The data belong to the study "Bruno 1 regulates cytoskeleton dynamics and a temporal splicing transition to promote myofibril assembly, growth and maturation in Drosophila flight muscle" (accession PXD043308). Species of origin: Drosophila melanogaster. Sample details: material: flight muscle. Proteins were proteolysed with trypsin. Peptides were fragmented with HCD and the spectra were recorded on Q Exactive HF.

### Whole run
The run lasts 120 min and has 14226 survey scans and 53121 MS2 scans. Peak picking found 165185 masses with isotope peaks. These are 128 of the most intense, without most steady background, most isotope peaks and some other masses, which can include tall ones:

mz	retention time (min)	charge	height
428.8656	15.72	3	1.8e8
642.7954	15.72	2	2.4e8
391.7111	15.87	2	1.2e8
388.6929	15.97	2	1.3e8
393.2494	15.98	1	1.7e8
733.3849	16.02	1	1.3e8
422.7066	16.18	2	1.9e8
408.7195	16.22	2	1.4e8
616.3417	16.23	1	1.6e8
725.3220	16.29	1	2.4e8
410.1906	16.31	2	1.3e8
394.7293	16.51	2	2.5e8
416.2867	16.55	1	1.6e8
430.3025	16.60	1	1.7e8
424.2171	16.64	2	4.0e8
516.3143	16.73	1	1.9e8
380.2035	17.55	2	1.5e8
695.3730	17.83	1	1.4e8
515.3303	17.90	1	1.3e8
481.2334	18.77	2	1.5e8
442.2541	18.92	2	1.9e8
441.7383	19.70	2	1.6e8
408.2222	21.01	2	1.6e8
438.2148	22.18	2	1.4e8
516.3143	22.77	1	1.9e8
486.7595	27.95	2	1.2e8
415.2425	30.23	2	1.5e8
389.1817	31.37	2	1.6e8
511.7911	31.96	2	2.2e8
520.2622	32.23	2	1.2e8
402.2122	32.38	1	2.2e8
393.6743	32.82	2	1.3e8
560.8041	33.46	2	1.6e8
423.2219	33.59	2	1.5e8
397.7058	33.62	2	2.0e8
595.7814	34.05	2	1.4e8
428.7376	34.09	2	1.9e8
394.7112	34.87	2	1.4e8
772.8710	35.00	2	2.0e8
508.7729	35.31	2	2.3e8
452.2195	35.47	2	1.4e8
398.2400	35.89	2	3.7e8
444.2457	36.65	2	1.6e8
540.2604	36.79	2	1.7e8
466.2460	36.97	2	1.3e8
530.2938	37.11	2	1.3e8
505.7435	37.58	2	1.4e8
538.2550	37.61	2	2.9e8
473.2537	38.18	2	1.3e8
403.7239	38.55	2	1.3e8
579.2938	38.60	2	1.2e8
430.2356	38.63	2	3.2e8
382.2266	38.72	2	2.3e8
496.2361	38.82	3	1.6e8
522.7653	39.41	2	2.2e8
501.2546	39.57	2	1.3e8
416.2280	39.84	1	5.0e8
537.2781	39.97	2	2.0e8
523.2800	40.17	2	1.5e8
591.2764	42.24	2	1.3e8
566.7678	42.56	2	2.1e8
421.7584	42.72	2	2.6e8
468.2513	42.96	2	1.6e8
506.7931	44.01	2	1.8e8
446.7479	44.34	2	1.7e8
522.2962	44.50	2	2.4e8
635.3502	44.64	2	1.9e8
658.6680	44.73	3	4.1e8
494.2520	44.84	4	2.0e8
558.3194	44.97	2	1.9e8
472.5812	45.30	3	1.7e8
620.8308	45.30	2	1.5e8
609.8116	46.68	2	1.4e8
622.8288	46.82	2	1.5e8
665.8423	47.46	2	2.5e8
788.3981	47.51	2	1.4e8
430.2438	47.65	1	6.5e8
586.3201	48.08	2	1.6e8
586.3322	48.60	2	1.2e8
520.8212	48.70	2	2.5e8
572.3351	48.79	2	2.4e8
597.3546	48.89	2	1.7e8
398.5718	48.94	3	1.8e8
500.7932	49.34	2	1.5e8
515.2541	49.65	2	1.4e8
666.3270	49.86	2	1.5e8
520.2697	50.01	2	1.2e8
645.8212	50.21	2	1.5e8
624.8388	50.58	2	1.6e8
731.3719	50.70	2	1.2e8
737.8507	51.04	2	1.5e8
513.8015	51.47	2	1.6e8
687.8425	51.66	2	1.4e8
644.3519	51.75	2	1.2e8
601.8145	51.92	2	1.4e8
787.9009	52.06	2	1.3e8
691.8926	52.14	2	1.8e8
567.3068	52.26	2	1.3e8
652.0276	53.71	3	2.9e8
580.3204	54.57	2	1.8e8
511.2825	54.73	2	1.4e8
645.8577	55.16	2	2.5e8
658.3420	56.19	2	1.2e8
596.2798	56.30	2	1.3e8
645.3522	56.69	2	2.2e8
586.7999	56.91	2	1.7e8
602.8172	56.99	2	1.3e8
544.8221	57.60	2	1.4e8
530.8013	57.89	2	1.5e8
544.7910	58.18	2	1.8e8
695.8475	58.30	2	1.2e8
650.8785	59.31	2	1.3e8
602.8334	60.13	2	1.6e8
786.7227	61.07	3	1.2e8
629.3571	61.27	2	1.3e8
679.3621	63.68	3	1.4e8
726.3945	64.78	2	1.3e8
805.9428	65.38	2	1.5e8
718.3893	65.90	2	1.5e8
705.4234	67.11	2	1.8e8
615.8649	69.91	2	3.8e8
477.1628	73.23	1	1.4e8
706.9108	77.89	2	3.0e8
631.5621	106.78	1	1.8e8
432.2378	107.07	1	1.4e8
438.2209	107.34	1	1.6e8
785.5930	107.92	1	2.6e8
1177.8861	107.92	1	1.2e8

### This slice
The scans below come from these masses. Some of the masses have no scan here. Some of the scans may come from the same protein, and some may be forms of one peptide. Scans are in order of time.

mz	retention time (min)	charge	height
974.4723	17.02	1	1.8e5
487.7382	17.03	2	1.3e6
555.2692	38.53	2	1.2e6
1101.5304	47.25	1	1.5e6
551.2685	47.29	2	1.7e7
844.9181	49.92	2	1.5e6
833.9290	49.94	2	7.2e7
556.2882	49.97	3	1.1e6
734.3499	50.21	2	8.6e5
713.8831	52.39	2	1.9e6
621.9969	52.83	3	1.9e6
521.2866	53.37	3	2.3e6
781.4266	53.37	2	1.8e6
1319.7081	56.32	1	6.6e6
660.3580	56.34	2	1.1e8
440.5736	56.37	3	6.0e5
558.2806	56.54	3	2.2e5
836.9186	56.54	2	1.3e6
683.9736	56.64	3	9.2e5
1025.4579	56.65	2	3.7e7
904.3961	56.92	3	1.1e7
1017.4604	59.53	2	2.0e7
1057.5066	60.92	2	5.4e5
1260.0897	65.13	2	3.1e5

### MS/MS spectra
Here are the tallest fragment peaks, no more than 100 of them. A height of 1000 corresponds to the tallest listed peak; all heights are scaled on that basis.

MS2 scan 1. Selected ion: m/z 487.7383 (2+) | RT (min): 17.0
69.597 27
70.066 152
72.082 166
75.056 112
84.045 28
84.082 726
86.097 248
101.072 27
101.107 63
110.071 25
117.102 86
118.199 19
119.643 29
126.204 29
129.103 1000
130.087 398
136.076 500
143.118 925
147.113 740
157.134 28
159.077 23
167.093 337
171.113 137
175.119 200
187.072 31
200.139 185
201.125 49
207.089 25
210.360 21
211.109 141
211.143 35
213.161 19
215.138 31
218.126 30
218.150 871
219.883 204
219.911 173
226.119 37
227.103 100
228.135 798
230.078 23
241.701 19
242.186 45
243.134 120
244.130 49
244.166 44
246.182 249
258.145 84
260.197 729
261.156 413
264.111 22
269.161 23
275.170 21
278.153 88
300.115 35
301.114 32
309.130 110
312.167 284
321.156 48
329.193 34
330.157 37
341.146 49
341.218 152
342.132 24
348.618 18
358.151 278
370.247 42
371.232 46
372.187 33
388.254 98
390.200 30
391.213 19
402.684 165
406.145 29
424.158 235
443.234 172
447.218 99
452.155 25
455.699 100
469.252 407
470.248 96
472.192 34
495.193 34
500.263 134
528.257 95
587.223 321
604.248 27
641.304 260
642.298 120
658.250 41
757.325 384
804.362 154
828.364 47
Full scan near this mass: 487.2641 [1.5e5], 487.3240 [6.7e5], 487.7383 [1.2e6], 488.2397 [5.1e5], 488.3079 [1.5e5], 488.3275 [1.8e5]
Likeliest peptide: GIYH[+57.0215]NDAK, 90%
Protein: Arginine kinase 1 (Argk1, P48610)
Matched peaks:
147.11  y1 +K
218.15  y2 +A
447.22  y4 +ND
641.30  y5 +H[+57.0215]
321.16  y5 2+
804.36  y6 +Y
402.68  y6 2+
171.11  b2 +GI
528.26  b4 +YH[+57.0215]
642.30  b5 +N
757.33  b6 +D
828.36  b7 +A
129.10  y1-H2O
130.09  y1-NH3
200.14  y2-H2O
201.13  y2-NH3
143.12  a2
500.26  a4
301.11  int(NDA)
424.16  int(H[+57.0215]ND)
472.19  int(YH[+57.0215]N)
495.19  int(H[+57.0215]NDA)
587.22  int(YH[+57.0215]ND)
84.08  Imm-K-NH3
86.10  Imm-L/I
101.11  Imm-K
110.07  Imm-H
136.08  Imm-Y

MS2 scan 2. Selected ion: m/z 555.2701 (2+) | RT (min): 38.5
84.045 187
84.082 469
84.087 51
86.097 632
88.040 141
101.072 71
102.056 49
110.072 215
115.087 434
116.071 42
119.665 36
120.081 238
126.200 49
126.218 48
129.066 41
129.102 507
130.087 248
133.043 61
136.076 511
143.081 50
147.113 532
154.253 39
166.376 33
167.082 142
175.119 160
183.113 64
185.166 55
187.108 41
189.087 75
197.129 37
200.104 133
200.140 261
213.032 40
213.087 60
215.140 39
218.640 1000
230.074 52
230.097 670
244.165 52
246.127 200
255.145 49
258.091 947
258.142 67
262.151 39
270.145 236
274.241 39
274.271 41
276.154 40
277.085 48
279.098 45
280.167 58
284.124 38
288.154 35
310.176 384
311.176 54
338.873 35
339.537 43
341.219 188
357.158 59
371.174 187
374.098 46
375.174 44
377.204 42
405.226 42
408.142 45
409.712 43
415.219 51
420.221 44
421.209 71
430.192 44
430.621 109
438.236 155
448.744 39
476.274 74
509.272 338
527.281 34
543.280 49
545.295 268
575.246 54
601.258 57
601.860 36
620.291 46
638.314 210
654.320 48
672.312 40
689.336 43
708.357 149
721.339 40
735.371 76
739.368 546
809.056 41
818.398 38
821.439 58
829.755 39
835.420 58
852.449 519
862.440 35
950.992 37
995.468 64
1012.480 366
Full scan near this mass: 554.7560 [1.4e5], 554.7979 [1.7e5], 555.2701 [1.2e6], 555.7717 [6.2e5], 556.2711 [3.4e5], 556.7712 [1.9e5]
Likeliest peptide: PC[+57.0215]LTEAQYK, 99%
Protein: Arginine kinase 1 (Argk1, P48610)
Matched peaks:
147.11  y1 +K
310.18  y2 +Y
438.24  y3 +Q
509.27  y4 +A
638.31  y5 +E
739.37  y6 +T
852.45  y7 +L
1012.48  y8 +C[+57.0215]
258.09  b2 +PC[+57.0215]
371.17  b3 +L
601.26  b5 +TE
672.31  b6 +A
129.10  y1-H2O
130.09  y1-NH3
420.22  y3-H2O
421.21  y3-NH3
835.42  y7-NH3
230.10  a2
197.13  int(LT-H2O)
200.10  int(AQ)
215.14  int(LT)
415.22  int(LTEA)
430.19  int(TEAQ)
84.05  Imm-E-H2O
84.08  Imm-K-NH3
86.10  Imm-L/I
101.07  Imm-Q
102.06  Imm-E
133.04  Imm-C(cam)
136.08  Imm-Y

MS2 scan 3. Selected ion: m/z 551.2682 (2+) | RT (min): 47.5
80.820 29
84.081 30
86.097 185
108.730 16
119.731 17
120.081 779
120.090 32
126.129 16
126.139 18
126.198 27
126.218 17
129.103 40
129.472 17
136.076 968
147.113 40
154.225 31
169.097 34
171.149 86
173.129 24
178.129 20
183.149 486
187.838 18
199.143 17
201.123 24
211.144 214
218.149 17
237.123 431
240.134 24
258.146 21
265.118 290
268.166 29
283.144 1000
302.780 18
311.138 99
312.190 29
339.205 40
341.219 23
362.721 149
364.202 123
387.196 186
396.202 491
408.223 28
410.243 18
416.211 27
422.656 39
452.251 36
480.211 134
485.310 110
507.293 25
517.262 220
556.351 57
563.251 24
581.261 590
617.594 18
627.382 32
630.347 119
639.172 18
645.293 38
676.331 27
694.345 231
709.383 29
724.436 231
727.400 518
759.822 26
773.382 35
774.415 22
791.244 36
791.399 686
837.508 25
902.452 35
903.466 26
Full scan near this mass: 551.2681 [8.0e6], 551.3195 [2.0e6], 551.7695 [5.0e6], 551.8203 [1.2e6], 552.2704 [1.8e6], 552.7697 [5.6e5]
Likeliest peptide: FYPLTGM[+15.9949]EK, 99%
Protein: Arginine kinase 1 (Argk1, P48610)
Matched peaks:
147.11  y1 +K
480.21  y4 +GM[+15.9949]E
581.26  y5 +T
694.35  y6 +L
791.40  y7 +P
396.20  y7 2+
311.14  b2 +FY
129.10  y1-H2O
258.15  y2-H2O
517.26  y5-CH4SO
563.25  y5-H2O
630.35  y6-CH4SO
676.33  y6-H2O
727.40  y7-CH4SO
773.38  y7-H2O
364.20  y7-CH4SO 2+
387.20  y7-H2O 2+
283.14  a2
183.15  int(PL-CO)
211.14  int(PL)
312.19  int(PLT)
645.29  int(PLTGM[+15.9949]E)
84.08  Imm-K-NH3
86.10  Imm-L/I
120.08  Imm-F
136.08  Imm-Y

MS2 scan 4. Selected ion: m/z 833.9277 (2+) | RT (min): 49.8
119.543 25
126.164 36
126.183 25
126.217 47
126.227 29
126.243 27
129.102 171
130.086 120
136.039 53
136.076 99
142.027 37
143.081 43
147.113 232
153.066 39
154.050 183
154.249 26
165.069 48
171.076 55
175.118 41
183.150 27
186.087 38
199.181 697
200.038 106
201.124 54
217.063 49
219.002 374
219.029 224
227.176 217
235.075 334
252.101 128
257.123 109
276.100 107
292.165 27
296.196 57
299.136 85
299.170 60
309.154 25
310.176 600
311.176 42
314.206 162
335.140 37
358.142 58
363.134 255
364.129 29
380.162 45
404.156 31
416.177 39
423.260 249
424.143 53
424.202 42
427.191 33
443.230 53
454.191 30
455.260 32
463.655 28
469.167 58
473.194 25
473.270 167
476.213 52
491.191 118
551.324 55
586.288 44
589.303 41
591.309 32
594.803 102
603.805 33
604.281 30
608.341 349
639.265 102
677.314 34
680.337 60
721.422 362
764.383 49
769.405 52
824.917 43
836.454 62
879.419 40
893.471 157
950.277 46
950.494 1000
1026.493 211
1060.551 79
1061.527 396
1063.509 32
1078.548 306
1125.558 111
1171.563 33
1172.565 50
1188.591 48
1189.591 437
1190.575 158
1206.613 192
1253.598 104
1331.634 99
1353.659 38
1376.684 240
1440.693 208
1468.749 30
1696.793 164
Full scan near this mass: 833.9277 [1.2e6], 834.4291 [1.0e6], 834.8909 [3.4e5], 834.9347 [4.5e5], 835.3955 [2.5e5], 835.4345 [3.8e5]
Likeliest peptide: IISM[+15.9949]QQGGDLGQIYK, 99%
Protein: Arginine kinase 1 (Argk1, P48610)
Matched peaks:
147.11  y1 +K
310.18  y2 +Y
423.26  y3 +I
551.32  y4 +Q
608.34  y5 +G
721.42  y6 +L
836.45  y7 +D
893.47  y8 +G
950.49  y9 +G
1078.55  y10 +Q
1206.61  y11 +Q
603.81  y11 2+
1353.66  y12 +M[+15.9949]
677.31  y12 2+
1440.69  y13 +S
227.18  b2 +II
314.21  b3 +S
589.30  b5 +M[+15.9949]Q
129.10  y1-H2O
130.09  y1-NH3
292.17  y2-H2O
591.31  y5-NH3
1060.55  y10-H2O
1061.53  y10-NH3
1188.59  y11-H2O
1189.59  y11-NH3
594.80  y11-H2O 2+
1376.68  y13-CH4SO
296.20  b3-H2O
443.23  b4-H2O
199.18  a2
824.92  precursor-H2O 2+
186.09  int(QG)
201.12  int(IS)
217.06  int(SM[+15.9949]-H2O)
235.08  int(SM[+15.9949])
257.12  int(QQ)
276.10  int(M[+15.9949]Q)
299.17  int(LGQ)
363.13  int(SM[+15.9949]Q)
491.19  int(SM[+15.9949]QQ)
136.08  Imm-Y

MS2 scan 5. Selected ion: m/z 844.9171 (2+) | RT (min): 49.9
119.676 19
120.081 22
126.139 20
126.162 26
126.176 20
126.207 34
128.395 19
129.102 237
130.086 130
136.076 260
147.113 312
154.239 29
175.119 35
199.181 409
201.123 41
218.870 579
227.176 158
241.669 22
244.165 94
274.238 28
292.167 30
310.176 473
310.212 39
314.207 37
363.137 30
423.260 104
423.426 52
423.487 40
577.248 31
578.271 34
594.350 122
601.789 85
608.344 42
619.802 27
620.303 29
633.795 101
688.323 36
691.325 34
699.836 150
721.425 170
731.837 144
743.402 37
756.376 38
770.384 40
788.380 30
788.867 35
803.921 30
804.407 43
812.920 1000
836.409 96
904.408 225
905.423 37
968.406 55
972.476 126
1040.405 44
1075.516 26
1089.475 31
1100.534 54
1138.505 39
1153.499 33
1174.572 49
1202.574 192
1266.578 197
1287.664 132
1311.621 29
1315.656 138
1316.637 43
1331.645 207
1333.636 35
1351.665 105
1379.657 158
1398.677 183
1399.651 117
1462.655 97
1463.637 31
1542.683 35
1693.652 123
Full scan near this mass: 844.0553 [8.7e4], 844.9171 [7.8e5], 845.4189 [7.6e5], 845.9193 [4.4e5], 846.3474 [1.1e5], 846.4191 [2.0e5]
Compared with scan 4, this peptide measures about 21.98 Da heavier. Shared peaks include that scan's b2, b3, y1, y2, y3, y5 and y6. Shifted by that mass: scan 4's y9 to 972.48, y10 to 1100.53, y13 to 1462.66.
Likeliest peptide: IISM[+15.9949]QQGGDLGQIYK and a sodium ion in place of a proton (+21.982 Da), position not fixed by the fragments, 90%
Protein: Arginine kinase 1 (Argk1, P48610)
Matched peaks:
147.11  y1 +K
310.18  y2 +Y
423.26  y3 +I
608.34  y5 +GQ
721.43  y6 +L
972.48  y9 +GGD[+21.9819]
1100.53  y10 +Q
688.32  y12 2+ +M[+15.9949]Q
1462.66  y13 +S
731.84  y13 2+
788.38  y14 2+ +I
227.18  b2 +II
314.21  b3 +S
968.41  b9
1138.51  b11 +LG
1266.58  b12 +Q
1379.66  b13 +I
129.10  y1-H2O
130.09  y1-NH3
292.17  y2-H2O
699.84  y13-CH4SO 2+
756.38  b7-H2O
904.41  b9-CH4SO
1202.57  b12-CH4SO
1315.66  b13-CH4SO
199.18  a2
1351.67  a13
812.92  precursor-CH4SO 2+
836.41  precursor-NH3 2+
136.08  Imm-Y

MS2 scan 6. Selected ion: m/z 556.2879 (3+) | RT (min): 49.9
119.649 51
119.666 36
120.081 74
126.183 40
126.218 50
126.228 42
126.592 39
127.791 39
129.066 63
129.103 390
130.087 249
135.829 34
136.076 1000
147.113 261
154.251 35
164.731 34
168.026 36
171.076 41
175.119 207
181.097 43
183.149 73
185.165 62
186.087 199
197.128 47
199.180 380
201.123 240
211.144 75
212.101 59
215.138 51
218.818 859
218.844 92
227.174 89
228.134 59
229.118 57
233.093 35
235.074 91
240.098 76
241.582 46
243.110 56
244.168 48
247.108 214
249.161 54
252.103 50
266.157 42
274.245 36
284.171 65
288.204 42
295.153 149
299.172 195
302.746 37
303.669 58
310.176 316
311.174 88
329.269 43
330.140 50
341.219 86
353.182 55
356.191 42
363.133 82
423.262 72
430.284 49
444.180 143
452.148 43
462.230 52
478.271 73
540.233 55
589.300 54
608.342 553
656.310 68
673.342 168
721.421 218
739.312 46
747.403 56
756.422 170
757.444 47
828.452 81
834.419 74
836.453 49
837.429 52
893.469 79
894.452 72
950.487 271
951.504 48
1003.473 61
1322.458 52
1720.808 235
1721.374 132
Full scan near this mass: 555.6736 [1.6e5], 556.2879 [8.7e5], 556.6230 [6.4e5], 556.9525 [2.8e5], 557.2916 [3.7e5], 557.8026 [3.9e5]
The same neutral mass as scan 4, in a different charge state and at about the same time. Shared peaks include scan 4's y1, y2, y3, y5, y6, y7, y8 and y9.
Likeliest peptide: IISM[+15.9949]QQGGDLGQIYK, 99%
Protein: Arginine kinase 1 (Argk1, P48610)
Matched peaks:
147.11  y1 +K
310.18  y2 +Y
423.26  y3 +I
608.34  y5 +GQ
721.42  y6 +L
836.45  y7 +D
893.47  y8 +G
950.49  y9 +G
227.17  b2 +II
589.30  b5 +SM[+15.9949]Q
129.10  y1-H2O
130.09  y1-NH3
199.18  a2
243.11  int(QGG)
299.17  int(LGQ)
363.13  int(SM[+15.9949]Q)
136.08  Imm-Y

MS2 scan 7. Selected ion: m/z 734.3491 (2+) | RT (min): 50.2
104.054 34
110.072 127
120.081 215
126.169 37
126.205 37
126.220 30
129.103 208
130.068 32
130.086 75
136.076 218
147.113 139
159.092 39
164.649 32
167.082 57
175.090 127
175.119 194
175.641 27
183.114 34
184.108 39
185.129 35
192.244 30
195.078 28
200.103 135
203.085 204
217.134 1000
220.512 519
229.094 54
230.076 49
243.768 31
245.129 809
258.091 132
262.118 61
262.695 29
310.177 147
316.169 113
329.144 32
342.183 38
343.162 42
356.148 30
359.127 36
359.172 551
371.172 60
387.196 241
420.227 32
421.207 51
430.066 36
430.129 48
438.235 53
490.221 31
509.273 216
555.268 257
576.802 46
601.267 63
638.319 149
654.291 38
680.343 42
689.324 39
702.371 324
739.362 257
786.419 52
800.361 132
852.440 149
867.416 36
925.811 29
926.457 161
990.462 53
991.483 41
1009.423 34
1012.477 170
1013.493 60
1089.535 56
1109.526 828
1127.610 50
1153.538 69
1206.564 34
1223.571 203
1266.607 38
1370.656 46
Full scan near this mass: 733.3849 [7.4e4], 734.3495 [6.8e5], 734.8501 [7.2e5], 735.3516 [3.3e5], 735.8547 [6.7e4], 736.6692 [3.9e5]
Against scan 2, the neutral mass is about 358.16 Da heavier. Shared peaks include that scan's y1, y2, y3, y4, y5, y6, y7 and y8.
Likeliest peptide: PFNPC[+57.0215]LTEAQYK, 99%
Protein: Arginine kinase 1 (Argk1, P48610)
Matched peaks:
147.11  y1 +K
310.18  y2 +Y
438.24  y3 +Q
509.27  y4 +A
638.32  y5 +E
739.36  y6 +T
852.44  y7 +L
1012.48  y8 +C[+57.0215]
1109.53  y9 +P
555.27  y9 2+
1223.57  y10 +N
245.13  b2 +PF
359.17  b3 +N
129.10  y1-H2O
130.09  y1-NH3
420.23  y3-H2O
421.21  y3-NH3
217.13  a2
200.10  int(AQ)
258.09  int(PC[+57.0215])
262.12  int(FN)
329.14  int(EAQ)
371.17  int(PC[+57.0215]L)
601.27  int(PC[+57.0215]LTE)
120.08  Imm-F
136.08  Imm-Y

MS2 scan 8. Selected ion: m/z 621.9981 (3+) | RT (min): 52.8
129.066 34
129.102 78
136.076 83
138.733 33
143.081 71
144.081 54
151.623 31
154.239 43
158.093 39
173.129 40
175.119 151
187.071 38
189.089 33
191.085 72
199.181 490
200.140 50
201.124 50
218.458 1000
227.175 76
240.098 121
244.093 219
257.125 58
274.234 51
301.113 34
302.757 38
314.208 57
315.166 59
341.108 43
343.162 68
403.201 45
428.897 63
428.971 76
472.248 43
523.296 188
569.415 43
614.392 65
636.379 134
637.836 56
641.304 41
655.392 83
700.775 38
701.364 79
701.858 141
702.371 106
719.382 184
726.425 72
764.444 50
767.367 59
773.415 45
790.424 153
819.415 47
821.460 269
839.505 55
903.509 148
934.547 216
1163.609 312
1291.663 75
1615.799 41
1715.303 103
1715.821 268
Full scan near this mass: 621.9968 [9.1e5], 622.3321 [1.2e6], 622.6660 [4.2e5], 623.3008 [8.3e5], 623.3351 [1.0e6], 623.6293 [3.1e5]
Compared with scan 5, the neutral mass is about 175.15 Da heavier. Recurring here: that scan's b2 and b3. Shifted by that mass, divided by the ion's charge: scan 5's y13 2+ to 819.42 (y14 2+ here).
Likeliest peptide: IISMQQGGDLGQIYK[+57.0215]R, 75%
Protein: Arginine kinase 1 (Argk1, P48610), if the peptide is right
Matched peaks:
175.12  y1 +R
523.30  y3 +YK[+57.0215]
636.38  y4 +I
764.44  y5 +Q
821.46  y6 +G
934.55  y7 +L
1163.61  y10 +GGD
1291.66  y11 +Q
819.42  y14 2+ +SMQ
227.18  b2 +II
314.21  b3 +S
701.36  b6 +MQQ
158.09  y1-NH3
637.84  y11-NH3 2+
701.86  y12-NH3 2+
767.37  y13-NH3 2+
199.18  a2
343.16  int(GGDL)
136.08  Imm-Y

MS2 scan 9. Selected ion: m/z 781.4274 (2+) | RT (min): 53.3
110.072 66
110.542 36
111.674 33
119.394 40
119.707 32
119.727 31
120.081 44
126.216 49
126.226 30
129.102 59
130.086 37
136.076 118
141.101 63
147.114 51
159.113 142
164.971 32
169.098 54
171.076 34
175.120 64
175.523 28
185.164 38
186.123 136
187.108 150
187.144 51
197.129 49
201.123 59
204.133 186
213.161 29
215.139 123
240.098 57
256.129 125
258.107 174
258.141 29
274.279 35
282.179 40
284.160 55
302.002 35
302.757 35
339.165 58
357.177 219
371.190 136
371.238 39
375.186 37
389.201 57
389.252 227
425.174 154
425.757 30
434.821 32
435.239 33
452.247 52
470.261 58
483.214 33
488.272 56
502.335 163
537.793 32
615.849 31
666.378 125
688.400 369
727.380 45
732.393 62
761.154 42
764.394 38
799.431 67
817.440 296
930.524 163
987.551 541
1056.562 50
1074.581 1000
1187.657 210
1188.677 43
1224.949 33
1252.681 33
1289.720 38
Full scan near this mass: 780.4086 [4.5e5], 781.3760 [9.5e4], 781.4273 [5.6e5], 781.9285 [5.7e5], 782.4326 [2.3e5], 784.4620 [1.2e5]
Likeliest peptide: VSSTLSGLEGELK[+57.0215]GK, 90%
Protein: Arginine kinase 1 (Argk1, P48610)
Matched peaks:
147.11  y1 +K
204.13  y2 +G
389.25  y3 +K[+57.0215]
502.34  y4 +L
688.40  y6 +GE
817.44  y7 +E
930.52  y8 +L
987.55  y9 +G
1074.58  y10 +S
537.79  y10 2+
1187.66  y11 +L
187.11  b2 +VS
375.19  b4 +ST
488.27  b5 +L
129.10  y1-H2O
130.09  y1-NH3
186.12  y2-H2O
371.24  y3-H2O
799.43  y7-H2O
1056.56  y10-H2O
169.10  b2-H2O
256.13  b3-H2O
357.18  b4-H2O
470.26  b5-H2O
159.11  a2
187.14  int(TL-CO)
197.13  int(TL-H2O)
201.12  int(LS)
215.14  int(TL)
389.20  int(SSTL)

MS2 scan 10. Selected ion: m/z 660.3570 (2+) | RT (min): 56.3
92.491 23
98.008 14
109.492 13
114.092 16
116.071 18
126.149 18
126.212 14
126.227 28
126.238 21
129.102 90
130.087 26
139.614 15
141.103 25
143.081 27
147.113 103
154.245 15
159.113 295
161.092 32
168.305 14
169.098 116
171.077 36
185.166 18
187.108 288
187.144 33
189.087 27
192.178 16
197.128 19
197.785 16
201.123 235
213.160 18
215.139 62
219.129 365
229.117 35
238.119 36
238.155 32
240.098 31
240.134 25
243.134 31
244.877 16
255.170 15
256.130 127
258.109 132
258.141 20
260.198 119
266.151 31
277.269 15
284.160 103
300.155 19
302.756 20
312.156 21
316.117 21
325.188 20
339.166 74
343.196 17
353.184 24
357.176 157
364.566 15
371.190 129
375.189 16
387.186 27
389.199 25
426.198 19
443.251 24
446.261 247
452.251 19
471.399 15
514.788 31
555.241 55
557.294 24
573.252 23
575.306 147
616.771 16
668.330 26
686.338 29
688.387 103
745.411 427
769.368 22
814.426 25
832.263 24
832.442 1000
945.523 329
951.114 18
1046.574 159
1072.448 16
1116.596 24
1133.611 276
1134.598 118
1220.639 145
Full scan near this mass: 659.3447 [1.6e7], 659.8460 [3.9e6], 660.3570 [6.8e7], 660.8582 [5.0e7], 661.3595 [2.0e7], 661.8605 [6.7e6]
Relative to scan 9, this peptide measures about 242.14 Da lighter. Shared peaks include scan 9's b2, b4 and y1. Shifted by that mass: that scan's y4 to 260.20 (y2 here), y6 to 446.26 (y4 here), y8 to 688.39 (y6 here), y10 to 832.44 (y8 here), y11 to 945.52 (y9 here).
Likeliest peptide: VSSTLSGLEGELK, 99%
Protein: Arginine kinase 1 (Argk1, P48610)
Matched peaks:
147.11  y1 +K
260.20  y2 +L
446.26  y4 +GE
688.39  y6 +LE
832.44  y8 +SG
945.52  y9 +L
1046.57  y10 +T
1133.61  y11 +S
1220.64  y12 +S
187.11  b2 +VS
375.19  b4 +ST
575.31  b6 +LS
745.41  b8 +GL
129.10  y1-H2O
130.09  y1-NH3
814.43  y8-H2O
514.79  y10-H2O 2+
169.10  b2-H2O
256.13  b3-H2O
357.18  b4-H2O
557.29  b6-H2O
159.11  a2
161.09  int(ST-CO)
171.08  int(ST-H2O)
187.14  int(TL-CO)
189.09  int(ST)
197.13  int(TL-H2O)
201.12  int(LS)
215.14  int(TL)
243.13  int(LE)
300.16  int(GLE)
316.12  int(EGE)
387.19  int(SGLE)

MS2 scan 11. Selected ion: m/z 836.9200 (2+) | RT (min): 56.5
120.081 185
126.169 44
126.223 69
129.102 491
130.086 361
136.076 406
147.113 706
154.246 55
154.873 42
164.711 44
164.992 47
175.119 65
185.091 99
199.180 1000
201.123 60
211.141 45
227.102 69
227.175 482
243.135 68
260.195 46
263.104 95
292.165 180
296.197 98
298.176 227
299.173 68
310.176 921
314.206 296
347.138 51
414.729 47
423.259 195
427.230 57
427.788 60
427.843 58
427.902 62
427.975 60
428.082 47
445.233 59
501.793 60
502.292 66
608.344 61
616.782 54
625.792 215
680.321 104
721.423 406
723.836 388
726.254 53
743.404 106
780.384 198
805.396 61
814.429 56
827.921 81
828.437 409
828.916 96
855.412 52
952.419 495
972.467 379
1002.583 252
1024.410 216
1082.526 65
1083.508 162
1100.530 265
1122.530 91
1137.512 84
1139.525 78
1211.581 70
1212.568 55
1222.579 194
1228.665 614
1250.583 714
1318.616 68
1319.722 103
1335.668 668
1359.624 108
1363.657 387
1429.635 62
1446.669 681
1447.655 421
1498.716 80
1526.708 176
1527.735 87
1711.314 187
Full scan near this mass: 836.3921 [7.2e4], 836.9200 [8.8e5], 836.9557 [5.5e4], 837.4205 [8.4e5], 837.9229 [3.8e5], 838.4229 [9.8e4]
Compared with scan 5, the neutral mass is about 15.99 Da lighter. Shared peaks include that scan's b3, y1, y2, y3, y5, y6, y9 and y10. Moved by the same mass, divided by the ion's charge: that scan's b9 to 952.42, b11 to 1122.53, b12 to 1250.58, b13 to 1363.66, y12 2+ to 680.32.
Likeliest peptide: IISMQQGGDLGQIYK and a sodium ion in place of a proton (+21.982 Da), position not fixed by the fragments, 90%
Protein: Arginine kinase 1 (Argk1, P48610)
Matched peaks:
147.11  y1 +K
310.18  y2 +Y
423.26  y3 +I
608.34  y5 +GQ
721.42  y6 +L
972.47  y9 +GGD[+21.9819]
1100.53  y10 +Q
1359.62  y12 +MQ
680.32  y12 2+
1446.67  y13 +S
723.84  y13 2+
780.38  y14 2+ +I
227.18  b2 +II
314.21  b3 +S
952.42  b9
1122.53  b11 +LG
1250.58  b12 +Q
1363.66  b13 +I
1526.71  b14 +Y
129.10  y1-H2O
130.09  y1-NH3
292.17  y2-H2O
1082.53  y10-H2O
1083.51  y10-NH3
1211.58  y11-NH3
1429.64  y13-NH3
296.20  b3-H2O
427.23  b4-H2O
199.18  a2
1222.58  a12
1335.67  a13
827.92  precursor-H2O 2+
201.12  int(IS)
299.17  int(LGQ)
347.14  int(SMQ)
136.08  Imm-Y

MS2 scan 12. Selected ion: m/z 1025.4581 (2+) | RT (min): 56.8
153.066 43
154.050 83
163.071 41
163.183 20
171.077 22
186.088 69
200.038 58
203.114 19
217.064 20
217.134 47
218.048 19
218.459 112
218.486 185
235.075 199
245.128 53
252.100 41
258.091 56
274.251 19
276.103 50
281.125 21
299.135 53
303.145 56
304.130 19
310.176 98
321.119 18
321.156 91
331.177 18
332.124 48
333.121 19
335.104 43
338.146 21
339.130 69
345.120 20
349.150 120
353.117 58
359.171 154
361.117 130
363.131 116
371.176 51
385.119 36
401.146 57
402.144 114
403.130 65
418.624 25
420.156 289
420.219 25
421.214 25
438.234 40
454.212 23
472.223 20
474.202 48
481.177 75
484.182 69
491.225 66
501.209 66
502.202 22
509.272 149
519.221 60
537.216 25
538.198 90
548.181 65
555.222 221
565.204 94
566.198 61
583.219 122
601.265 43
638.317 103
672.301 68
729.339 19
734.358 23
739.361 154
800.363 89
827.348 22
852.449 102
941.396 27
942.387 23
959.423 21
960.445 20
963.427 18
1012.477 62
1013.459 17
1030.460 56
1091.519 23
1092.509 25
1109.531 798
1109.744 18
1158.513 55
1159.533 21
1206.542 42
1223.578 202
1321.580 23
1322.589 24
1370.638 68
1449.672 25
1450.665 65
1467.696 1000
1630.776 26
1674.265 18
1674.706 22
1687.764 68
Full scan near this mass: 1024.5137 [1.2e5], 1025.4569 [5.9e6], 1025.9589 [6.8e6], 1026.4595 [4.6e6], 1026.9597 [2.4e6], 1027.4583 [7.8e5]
Compared with scan 7, this peptide measures about 582.22 Da heavier. The peaks in common include that scan's y3, y4, y5, y6, y7, y8, y9 and y10. Moved by the same mass: scan 7's b2 to 827.35 (b7 here), b3 to 941.40 (b8 here).
Likeliest peptide: SM[+15.9949]QGYPFNPC[+57.0215]LTEAQYK, 99%
Protein: Arginine kinase 1 (Argk1, P48610)
Matched peaks:
310.18  y2 +YK
438.23  y3 +Q
509.27  y4 +A
638.32  y5 +E
739.36  y6 +T
852.45  y7 +L
1012.48  y8 +C[+57.0215]
1109.53  y9 +P
1223.58  y10 +N
1370.64  y11 +F
1467.70  y12 +P
734.36  y12 2+
1630.78  y13 +Y
1687.76  y14 +G
235.08  b2 +SM[+15.9949]
363.13  b3 +Q
420.16  b4 +G
583.22  b5 +Y
827.35  b7 +PF
941.40  b8 +N
421.21  y3-NH3
1091.52  y9-H2O
1092.51  y9-NH3
1206.54  y10-NH3
1449.67  y12-H2O
1450.67  y12-NH3
171.08  b2-CH4SO
217.06  b2-H2O
299.14  b3-CH4SO
345.12  b3-H2O
402.14  b4-H2O
403.13  b4-NH3
519.22  b5-CH4SO
565.20  b5-H2O
566.20  b5-NH3
555.22  a5
186.09  int(QG)
217.13  int(PF-CO)
245.13  int(PF)
258.09  int(PC[+57.0215])
276.10  int(M[+15.9949]Q)
333.12  int(M[+15.9949]QG)
349.15  int(QGY)
359.17  int(PFN)
371.18  int(PC[+57.0215]L)
472.22  int(PC[+57.0215]LT)
601.27  int(PC[+57.0215]LTE)
672.30  int(PC[+57.0215]LTEA)
729.34  int(PFNPC[+57.0215]L)

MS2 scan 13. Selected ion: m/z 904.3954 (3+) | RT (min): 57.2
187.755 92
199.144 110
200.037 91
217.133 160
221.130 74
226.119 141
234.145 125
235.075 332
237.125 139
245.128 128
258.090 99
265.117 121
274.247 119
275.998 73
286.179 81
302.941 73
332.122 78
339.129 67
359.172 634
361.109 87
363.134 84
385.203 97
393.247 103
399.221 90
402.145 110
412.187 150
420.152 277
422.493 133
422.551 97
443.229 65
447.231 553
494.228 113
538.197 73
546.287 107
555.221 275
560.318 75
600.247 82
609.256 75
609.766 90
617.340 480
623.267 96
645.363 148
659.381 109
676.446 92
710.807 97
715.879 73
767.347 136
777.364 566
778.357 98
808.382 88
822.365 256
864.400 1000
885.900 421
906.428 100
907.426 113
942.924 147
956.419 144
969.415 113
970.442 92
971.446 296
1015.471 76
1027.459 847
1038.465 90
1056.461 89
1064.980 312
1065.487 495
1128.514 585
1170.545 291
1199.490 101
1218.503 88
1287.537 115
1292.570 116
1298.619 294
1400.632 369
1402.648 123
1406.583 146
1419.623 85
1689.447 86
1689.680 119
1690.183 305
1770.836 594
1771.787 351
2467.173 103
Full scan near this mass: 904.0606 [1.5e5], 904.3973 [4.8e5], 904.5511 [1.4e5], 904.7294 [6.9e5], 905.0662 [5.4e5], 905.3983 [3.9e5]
Compared with scan 12, the neutral mass is about 661.26 Da heavier. Recurring here: that scan's b2, b3 and b4. Moved by the same mass, divided by the ion's charge: scan 12's y2 to 971.45 (y7 here), y4 to 1170.55 (y9 here), y6 to 1400.63 (y11 here), y12 2+ to 1064.98 (y17 2+ here).
Likeliest peptide: SM[+15.9949]QGYPFNPC[+57.0215]LTEAQYK[+57.0215]EMESK, 75%
Protein: Arginine kinase 1 (Argk1, P48610), if the peptide is right
Matched peaks:
234.15  y2 +SK
494.23  y4 +ME
623.27  y5 +E
808.38  y6 +K[+57.0215]
971.45  y7 +Y
1170.55  y9 +AQ
1400.63  y11 +TE
1770.84  y14 +PC[+57.0215]L
885.90  y14 2+
942.92  y15 2+ +N
1064.98  y17 2+ +PF
235.08  b2 +SM[+15.9949]
363.13  b3 +Q
420.15  b4 +G
1056.46  y17-NH3 2+
402.15  b4-H2O
359.17  int(PFN)
1065.49  y17 2+ isotope

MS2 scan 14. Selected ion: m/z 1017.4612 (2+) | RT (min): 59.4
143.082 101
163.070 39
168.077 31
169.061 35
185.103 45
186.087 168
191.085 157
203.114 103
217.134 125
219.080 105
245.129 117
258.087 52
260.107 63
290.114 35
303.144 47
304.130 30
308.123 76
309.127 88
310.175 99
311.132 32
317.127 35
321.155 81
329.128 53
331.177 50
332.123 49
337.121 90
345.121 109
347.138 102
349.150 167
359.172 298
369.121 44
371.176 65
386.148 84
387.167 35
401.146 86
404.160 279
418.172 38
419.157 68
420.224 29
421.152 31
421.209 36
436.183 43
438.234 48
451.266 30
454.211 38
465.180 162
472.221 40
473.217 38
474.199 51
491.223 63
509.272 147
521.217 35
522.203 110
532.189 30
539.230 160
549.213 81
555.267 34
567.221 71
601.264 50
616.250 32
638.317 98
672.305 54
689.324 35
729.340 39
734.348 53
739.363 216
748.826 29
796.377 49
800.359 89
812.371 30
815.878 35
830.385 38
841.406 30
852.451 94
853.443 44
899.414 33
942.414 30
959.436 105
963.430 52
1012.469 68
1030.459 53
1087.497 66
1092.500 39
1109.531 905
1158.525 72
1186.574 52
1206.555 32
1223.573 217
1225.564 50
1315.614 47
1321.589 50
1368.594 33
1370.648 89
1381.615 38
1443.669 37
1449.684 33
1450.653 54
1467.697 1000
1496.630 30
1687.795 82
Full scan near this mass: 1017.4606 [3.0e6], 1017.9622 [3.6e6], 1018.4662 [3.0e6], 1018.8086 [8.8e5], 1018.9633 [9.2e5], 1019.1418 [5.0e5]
Against scan 12, the neutral mass is about 15.99 Da lighter. Shared peaks include that scan's y7, y8, y9, y10, y11, y12, y12 2+ and y14. Moved by the same mass: that scan's b2 to 219.08, b3 to 347.14, b4 to 404.16, b5 to 567.22.
Likeliest peptide: SMQGYPFNPC[+57.0215]LTEAQYK, 99%
Protein: Arginine kinase 1 (Argk1, P48610)
Matched peaks:
310.18  y2 +YK
438.23  y3 +Q
509.27  y4 +A
638.32  y5 +E
739.36  y6 +T
852.45  y7 +L
1012.47  y8 +C[+57.0215]
1109.53  y9 +P
555.27  y9 2+
1223.57  y10 +N
1370.65  y11 +F
1467.70  y12 +P
734.35  y12 2+
815.88  y13 2+ +Y
1687.80  y14 +G
219.08  b2 +SM
347.14  b3 +Q
404.16  b4 +G
567.22  b5 +Y
420.22  y3-H2O
421.21  y3-NH3
1092.50  y9-NH3
1206.56  y10-NH3
1449.68  y12-H2O
1450.65  y12-NH3
899.41  y15-H2O 2+
329.13  b3-H2O
386.15  b4-H2O
549.21  b5-H2O
191.09  a2
539.23  a5
186.09  int(QG)
217.13  int(PF-CO)
245.13  int(PF)
260.11  int(MQ)
317.13  int(MQG)
349.15  int(QGY)
359.17  int(PFN)
371.18  int(PC[+57.0215]L)
472.22  int(PC[+57.0215]LT)
601.26  int(PC[+57.0215]LTE)
672.31  int(PC[+57.0215]LTEA)
729.34  int(PFNPC[+57.0215]L)

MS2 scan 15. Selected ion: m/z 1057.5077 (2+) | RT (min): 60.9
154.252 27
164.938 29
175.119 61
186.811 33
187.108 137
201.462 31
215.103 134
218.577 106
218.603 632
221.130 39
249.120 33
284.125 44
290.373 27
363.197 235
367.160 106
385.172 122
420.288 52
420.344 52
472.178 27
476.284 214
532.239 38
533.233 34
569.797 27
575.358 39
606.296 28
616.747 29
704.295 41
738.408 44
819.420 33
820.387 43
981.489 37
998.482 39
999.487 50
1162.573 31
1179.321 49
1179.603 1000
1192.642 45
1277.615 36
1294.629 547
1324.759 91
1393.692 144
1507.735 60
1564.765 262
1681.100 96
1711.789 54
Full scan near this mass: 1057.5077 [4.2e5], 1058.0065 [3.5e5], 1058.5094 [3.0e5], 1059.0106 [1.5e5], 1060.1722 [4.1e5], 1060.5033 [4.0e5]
Likeliest peptide: DVSTFGNVDPTNEYVISTR, 99%
Protein: Arginine kinase 1 (Argk1, P48610)
Matched peaks:
175.12  y1 +R
363.20  y3 +ST
476.28  y4 +I
575.36  y5 +V
738.41  y6 +Y
981.49  y8 +NE
1179.60  y10 +PT
1294.63  y11 +D
1393.69  y12 +V
1507.74  y13 +N
1564.77  y14 +G
215.10  b2 +DV
820.39  b8
1162.57  y10-NH3
1277.62  y11-NH3
284.13  b3-H2O
385.17  b4-H2O
532.24  b5-H2O
704.30  b7-NH3
187.11  a2

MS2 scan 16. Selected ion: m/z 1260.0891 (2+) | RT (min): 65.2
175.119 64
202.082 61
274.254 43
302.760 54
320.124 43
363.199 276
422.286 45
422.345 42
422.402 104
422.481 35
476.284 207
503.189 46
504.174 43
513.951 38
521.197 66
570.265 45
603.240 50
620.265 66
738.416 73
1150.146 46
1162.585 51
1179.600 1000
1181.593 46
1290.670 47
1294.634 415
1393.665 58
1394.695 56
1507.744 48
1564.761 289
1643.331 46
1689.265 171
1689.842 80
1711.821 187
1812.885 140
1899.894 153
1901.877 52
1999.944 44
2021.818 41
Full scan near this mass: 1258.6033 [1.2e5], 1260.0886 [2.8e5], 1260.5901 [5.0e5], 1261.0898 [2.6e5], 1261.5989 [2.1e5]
Against scan 15, this peptide measures about 405.16 Da heavier. The peaks in common include that scan's y1, y3, y4, y6, y10, y11, y13 and y14. Shifted by that mass: that scan's b2 to 620.27 (b6 here).
Likeliest peptide: SNFGDVSTFGNVDPTNEYVISTR, 99%
Protein: Arginine kinase 1 (Argk1, P48610)
Matched peaks:
175.12  y1 +R
363.20  y3 +ST
476.28  y4 +I
738.42  y6 +YV
1179.60  y10
1294.63  y11 +D
1507.74  y13 +NV
1564.76  y14 +G
1711.82  y15 +F
1812.89  y16 +T
1899.89  y17 +S
202.08  b2 +SN
521.20  b5 +FGD
620.27  b6 +V
1162.59  y10-NH3
503.19  b5-H2O
504.17  b5-NH3
603.24  b6-NH3
320.12  int(FGD)

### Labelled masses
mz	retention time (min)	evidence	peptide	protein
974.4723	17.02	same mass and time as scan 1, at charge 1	GIYH[+57.0215]NDAK	Argk1
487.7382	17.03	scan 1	GIYH[+57.0215]NDAK	Argk1
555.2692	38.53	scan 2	PC[+57.0215]LTEAQYK	Argk1
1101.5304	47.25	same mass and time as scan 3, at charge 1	FYPLTGM[+15.9949]EK	Argk1
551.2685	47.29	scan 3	FYPLTGM[+15.9949]EK	Argk1
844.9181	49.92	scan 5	IISM[+15.9949]QQGGDLGQIYK and a sodium ion in place of a proton (+21.982 Da), position not fixed by the fragments	Argk1
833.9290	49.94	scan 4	IISM[+15.9949]QQGGDLGQIYK	Argk1
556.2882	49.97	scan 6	IISM[+15.9949]QQGGDLGQIYK	Argk1
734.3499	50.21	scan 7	PFNPC[+57.0215]LTEAQYK	Argk1
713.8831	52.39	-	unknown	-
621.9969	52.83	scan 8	IISMQQGGDLGQIYK[+57.0215]R (uncertain)	Argk1, if the peptide is right
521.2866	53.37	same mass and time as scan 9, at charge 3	VSSTLSGLEGELK[+57.0215]GK	Argk1
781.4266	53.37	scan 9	VSSTLSGLEGELK[+57.0215]GK	Argk1
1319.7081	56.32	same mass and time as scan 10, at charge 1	VSSTLSGLEGELK	Argk1
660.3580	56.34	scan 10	VSSTLSGLEGELK	Argk1
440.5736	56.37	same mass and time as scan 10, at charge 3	VSSTLSGLEGELK	Argk1
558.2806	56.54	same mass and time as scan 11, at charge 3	IISMQQGGDLGQIYK with a sodium ion in place of a proton (+21.982 Da) (unlocalised)	Argk1
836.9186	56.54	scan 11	IISMQQGGDLGQIYK plus a sodium ion in place of a proton (+21.982 Da), site not determined	Argk1
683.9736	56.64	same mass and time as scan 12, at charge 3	SM[+15.9949]QGYPFNPC[+57.0215]LTEAQYK	Argk1
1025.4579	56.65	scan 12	SM[+15.9949]QGYPFNPC[+57.0215]LTEAQYK	Argk1
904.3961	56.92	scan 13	SM[+15.9949]QGYPFNPC[+57.0215]LTEAQYK[+57.0215]EMESK (uncertain)	Argk1, if the peptide is right
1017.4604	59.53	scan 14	SMQGYPFNPC[+57.0215]LTEAQYK	Argk1
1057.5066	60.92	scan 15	DVSTFGNVDPTNEYVISTR	Argk1
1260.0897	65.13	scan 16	SNFGDVSTFGNVDPTNEYVISTR	Argk1

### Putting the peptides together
- Scans 1, 2, 3, 4, 5, 6, 7, 9, 10, 11, 12, 14, 15 and 16: 10 peptides of Arginine kinase 1 (Argk1, P48610). These scans cover residues 102-124, 130-146, 152-175, 209-216 and 230-244 of its 356 residues. Scans 8 and 13 may belong here too.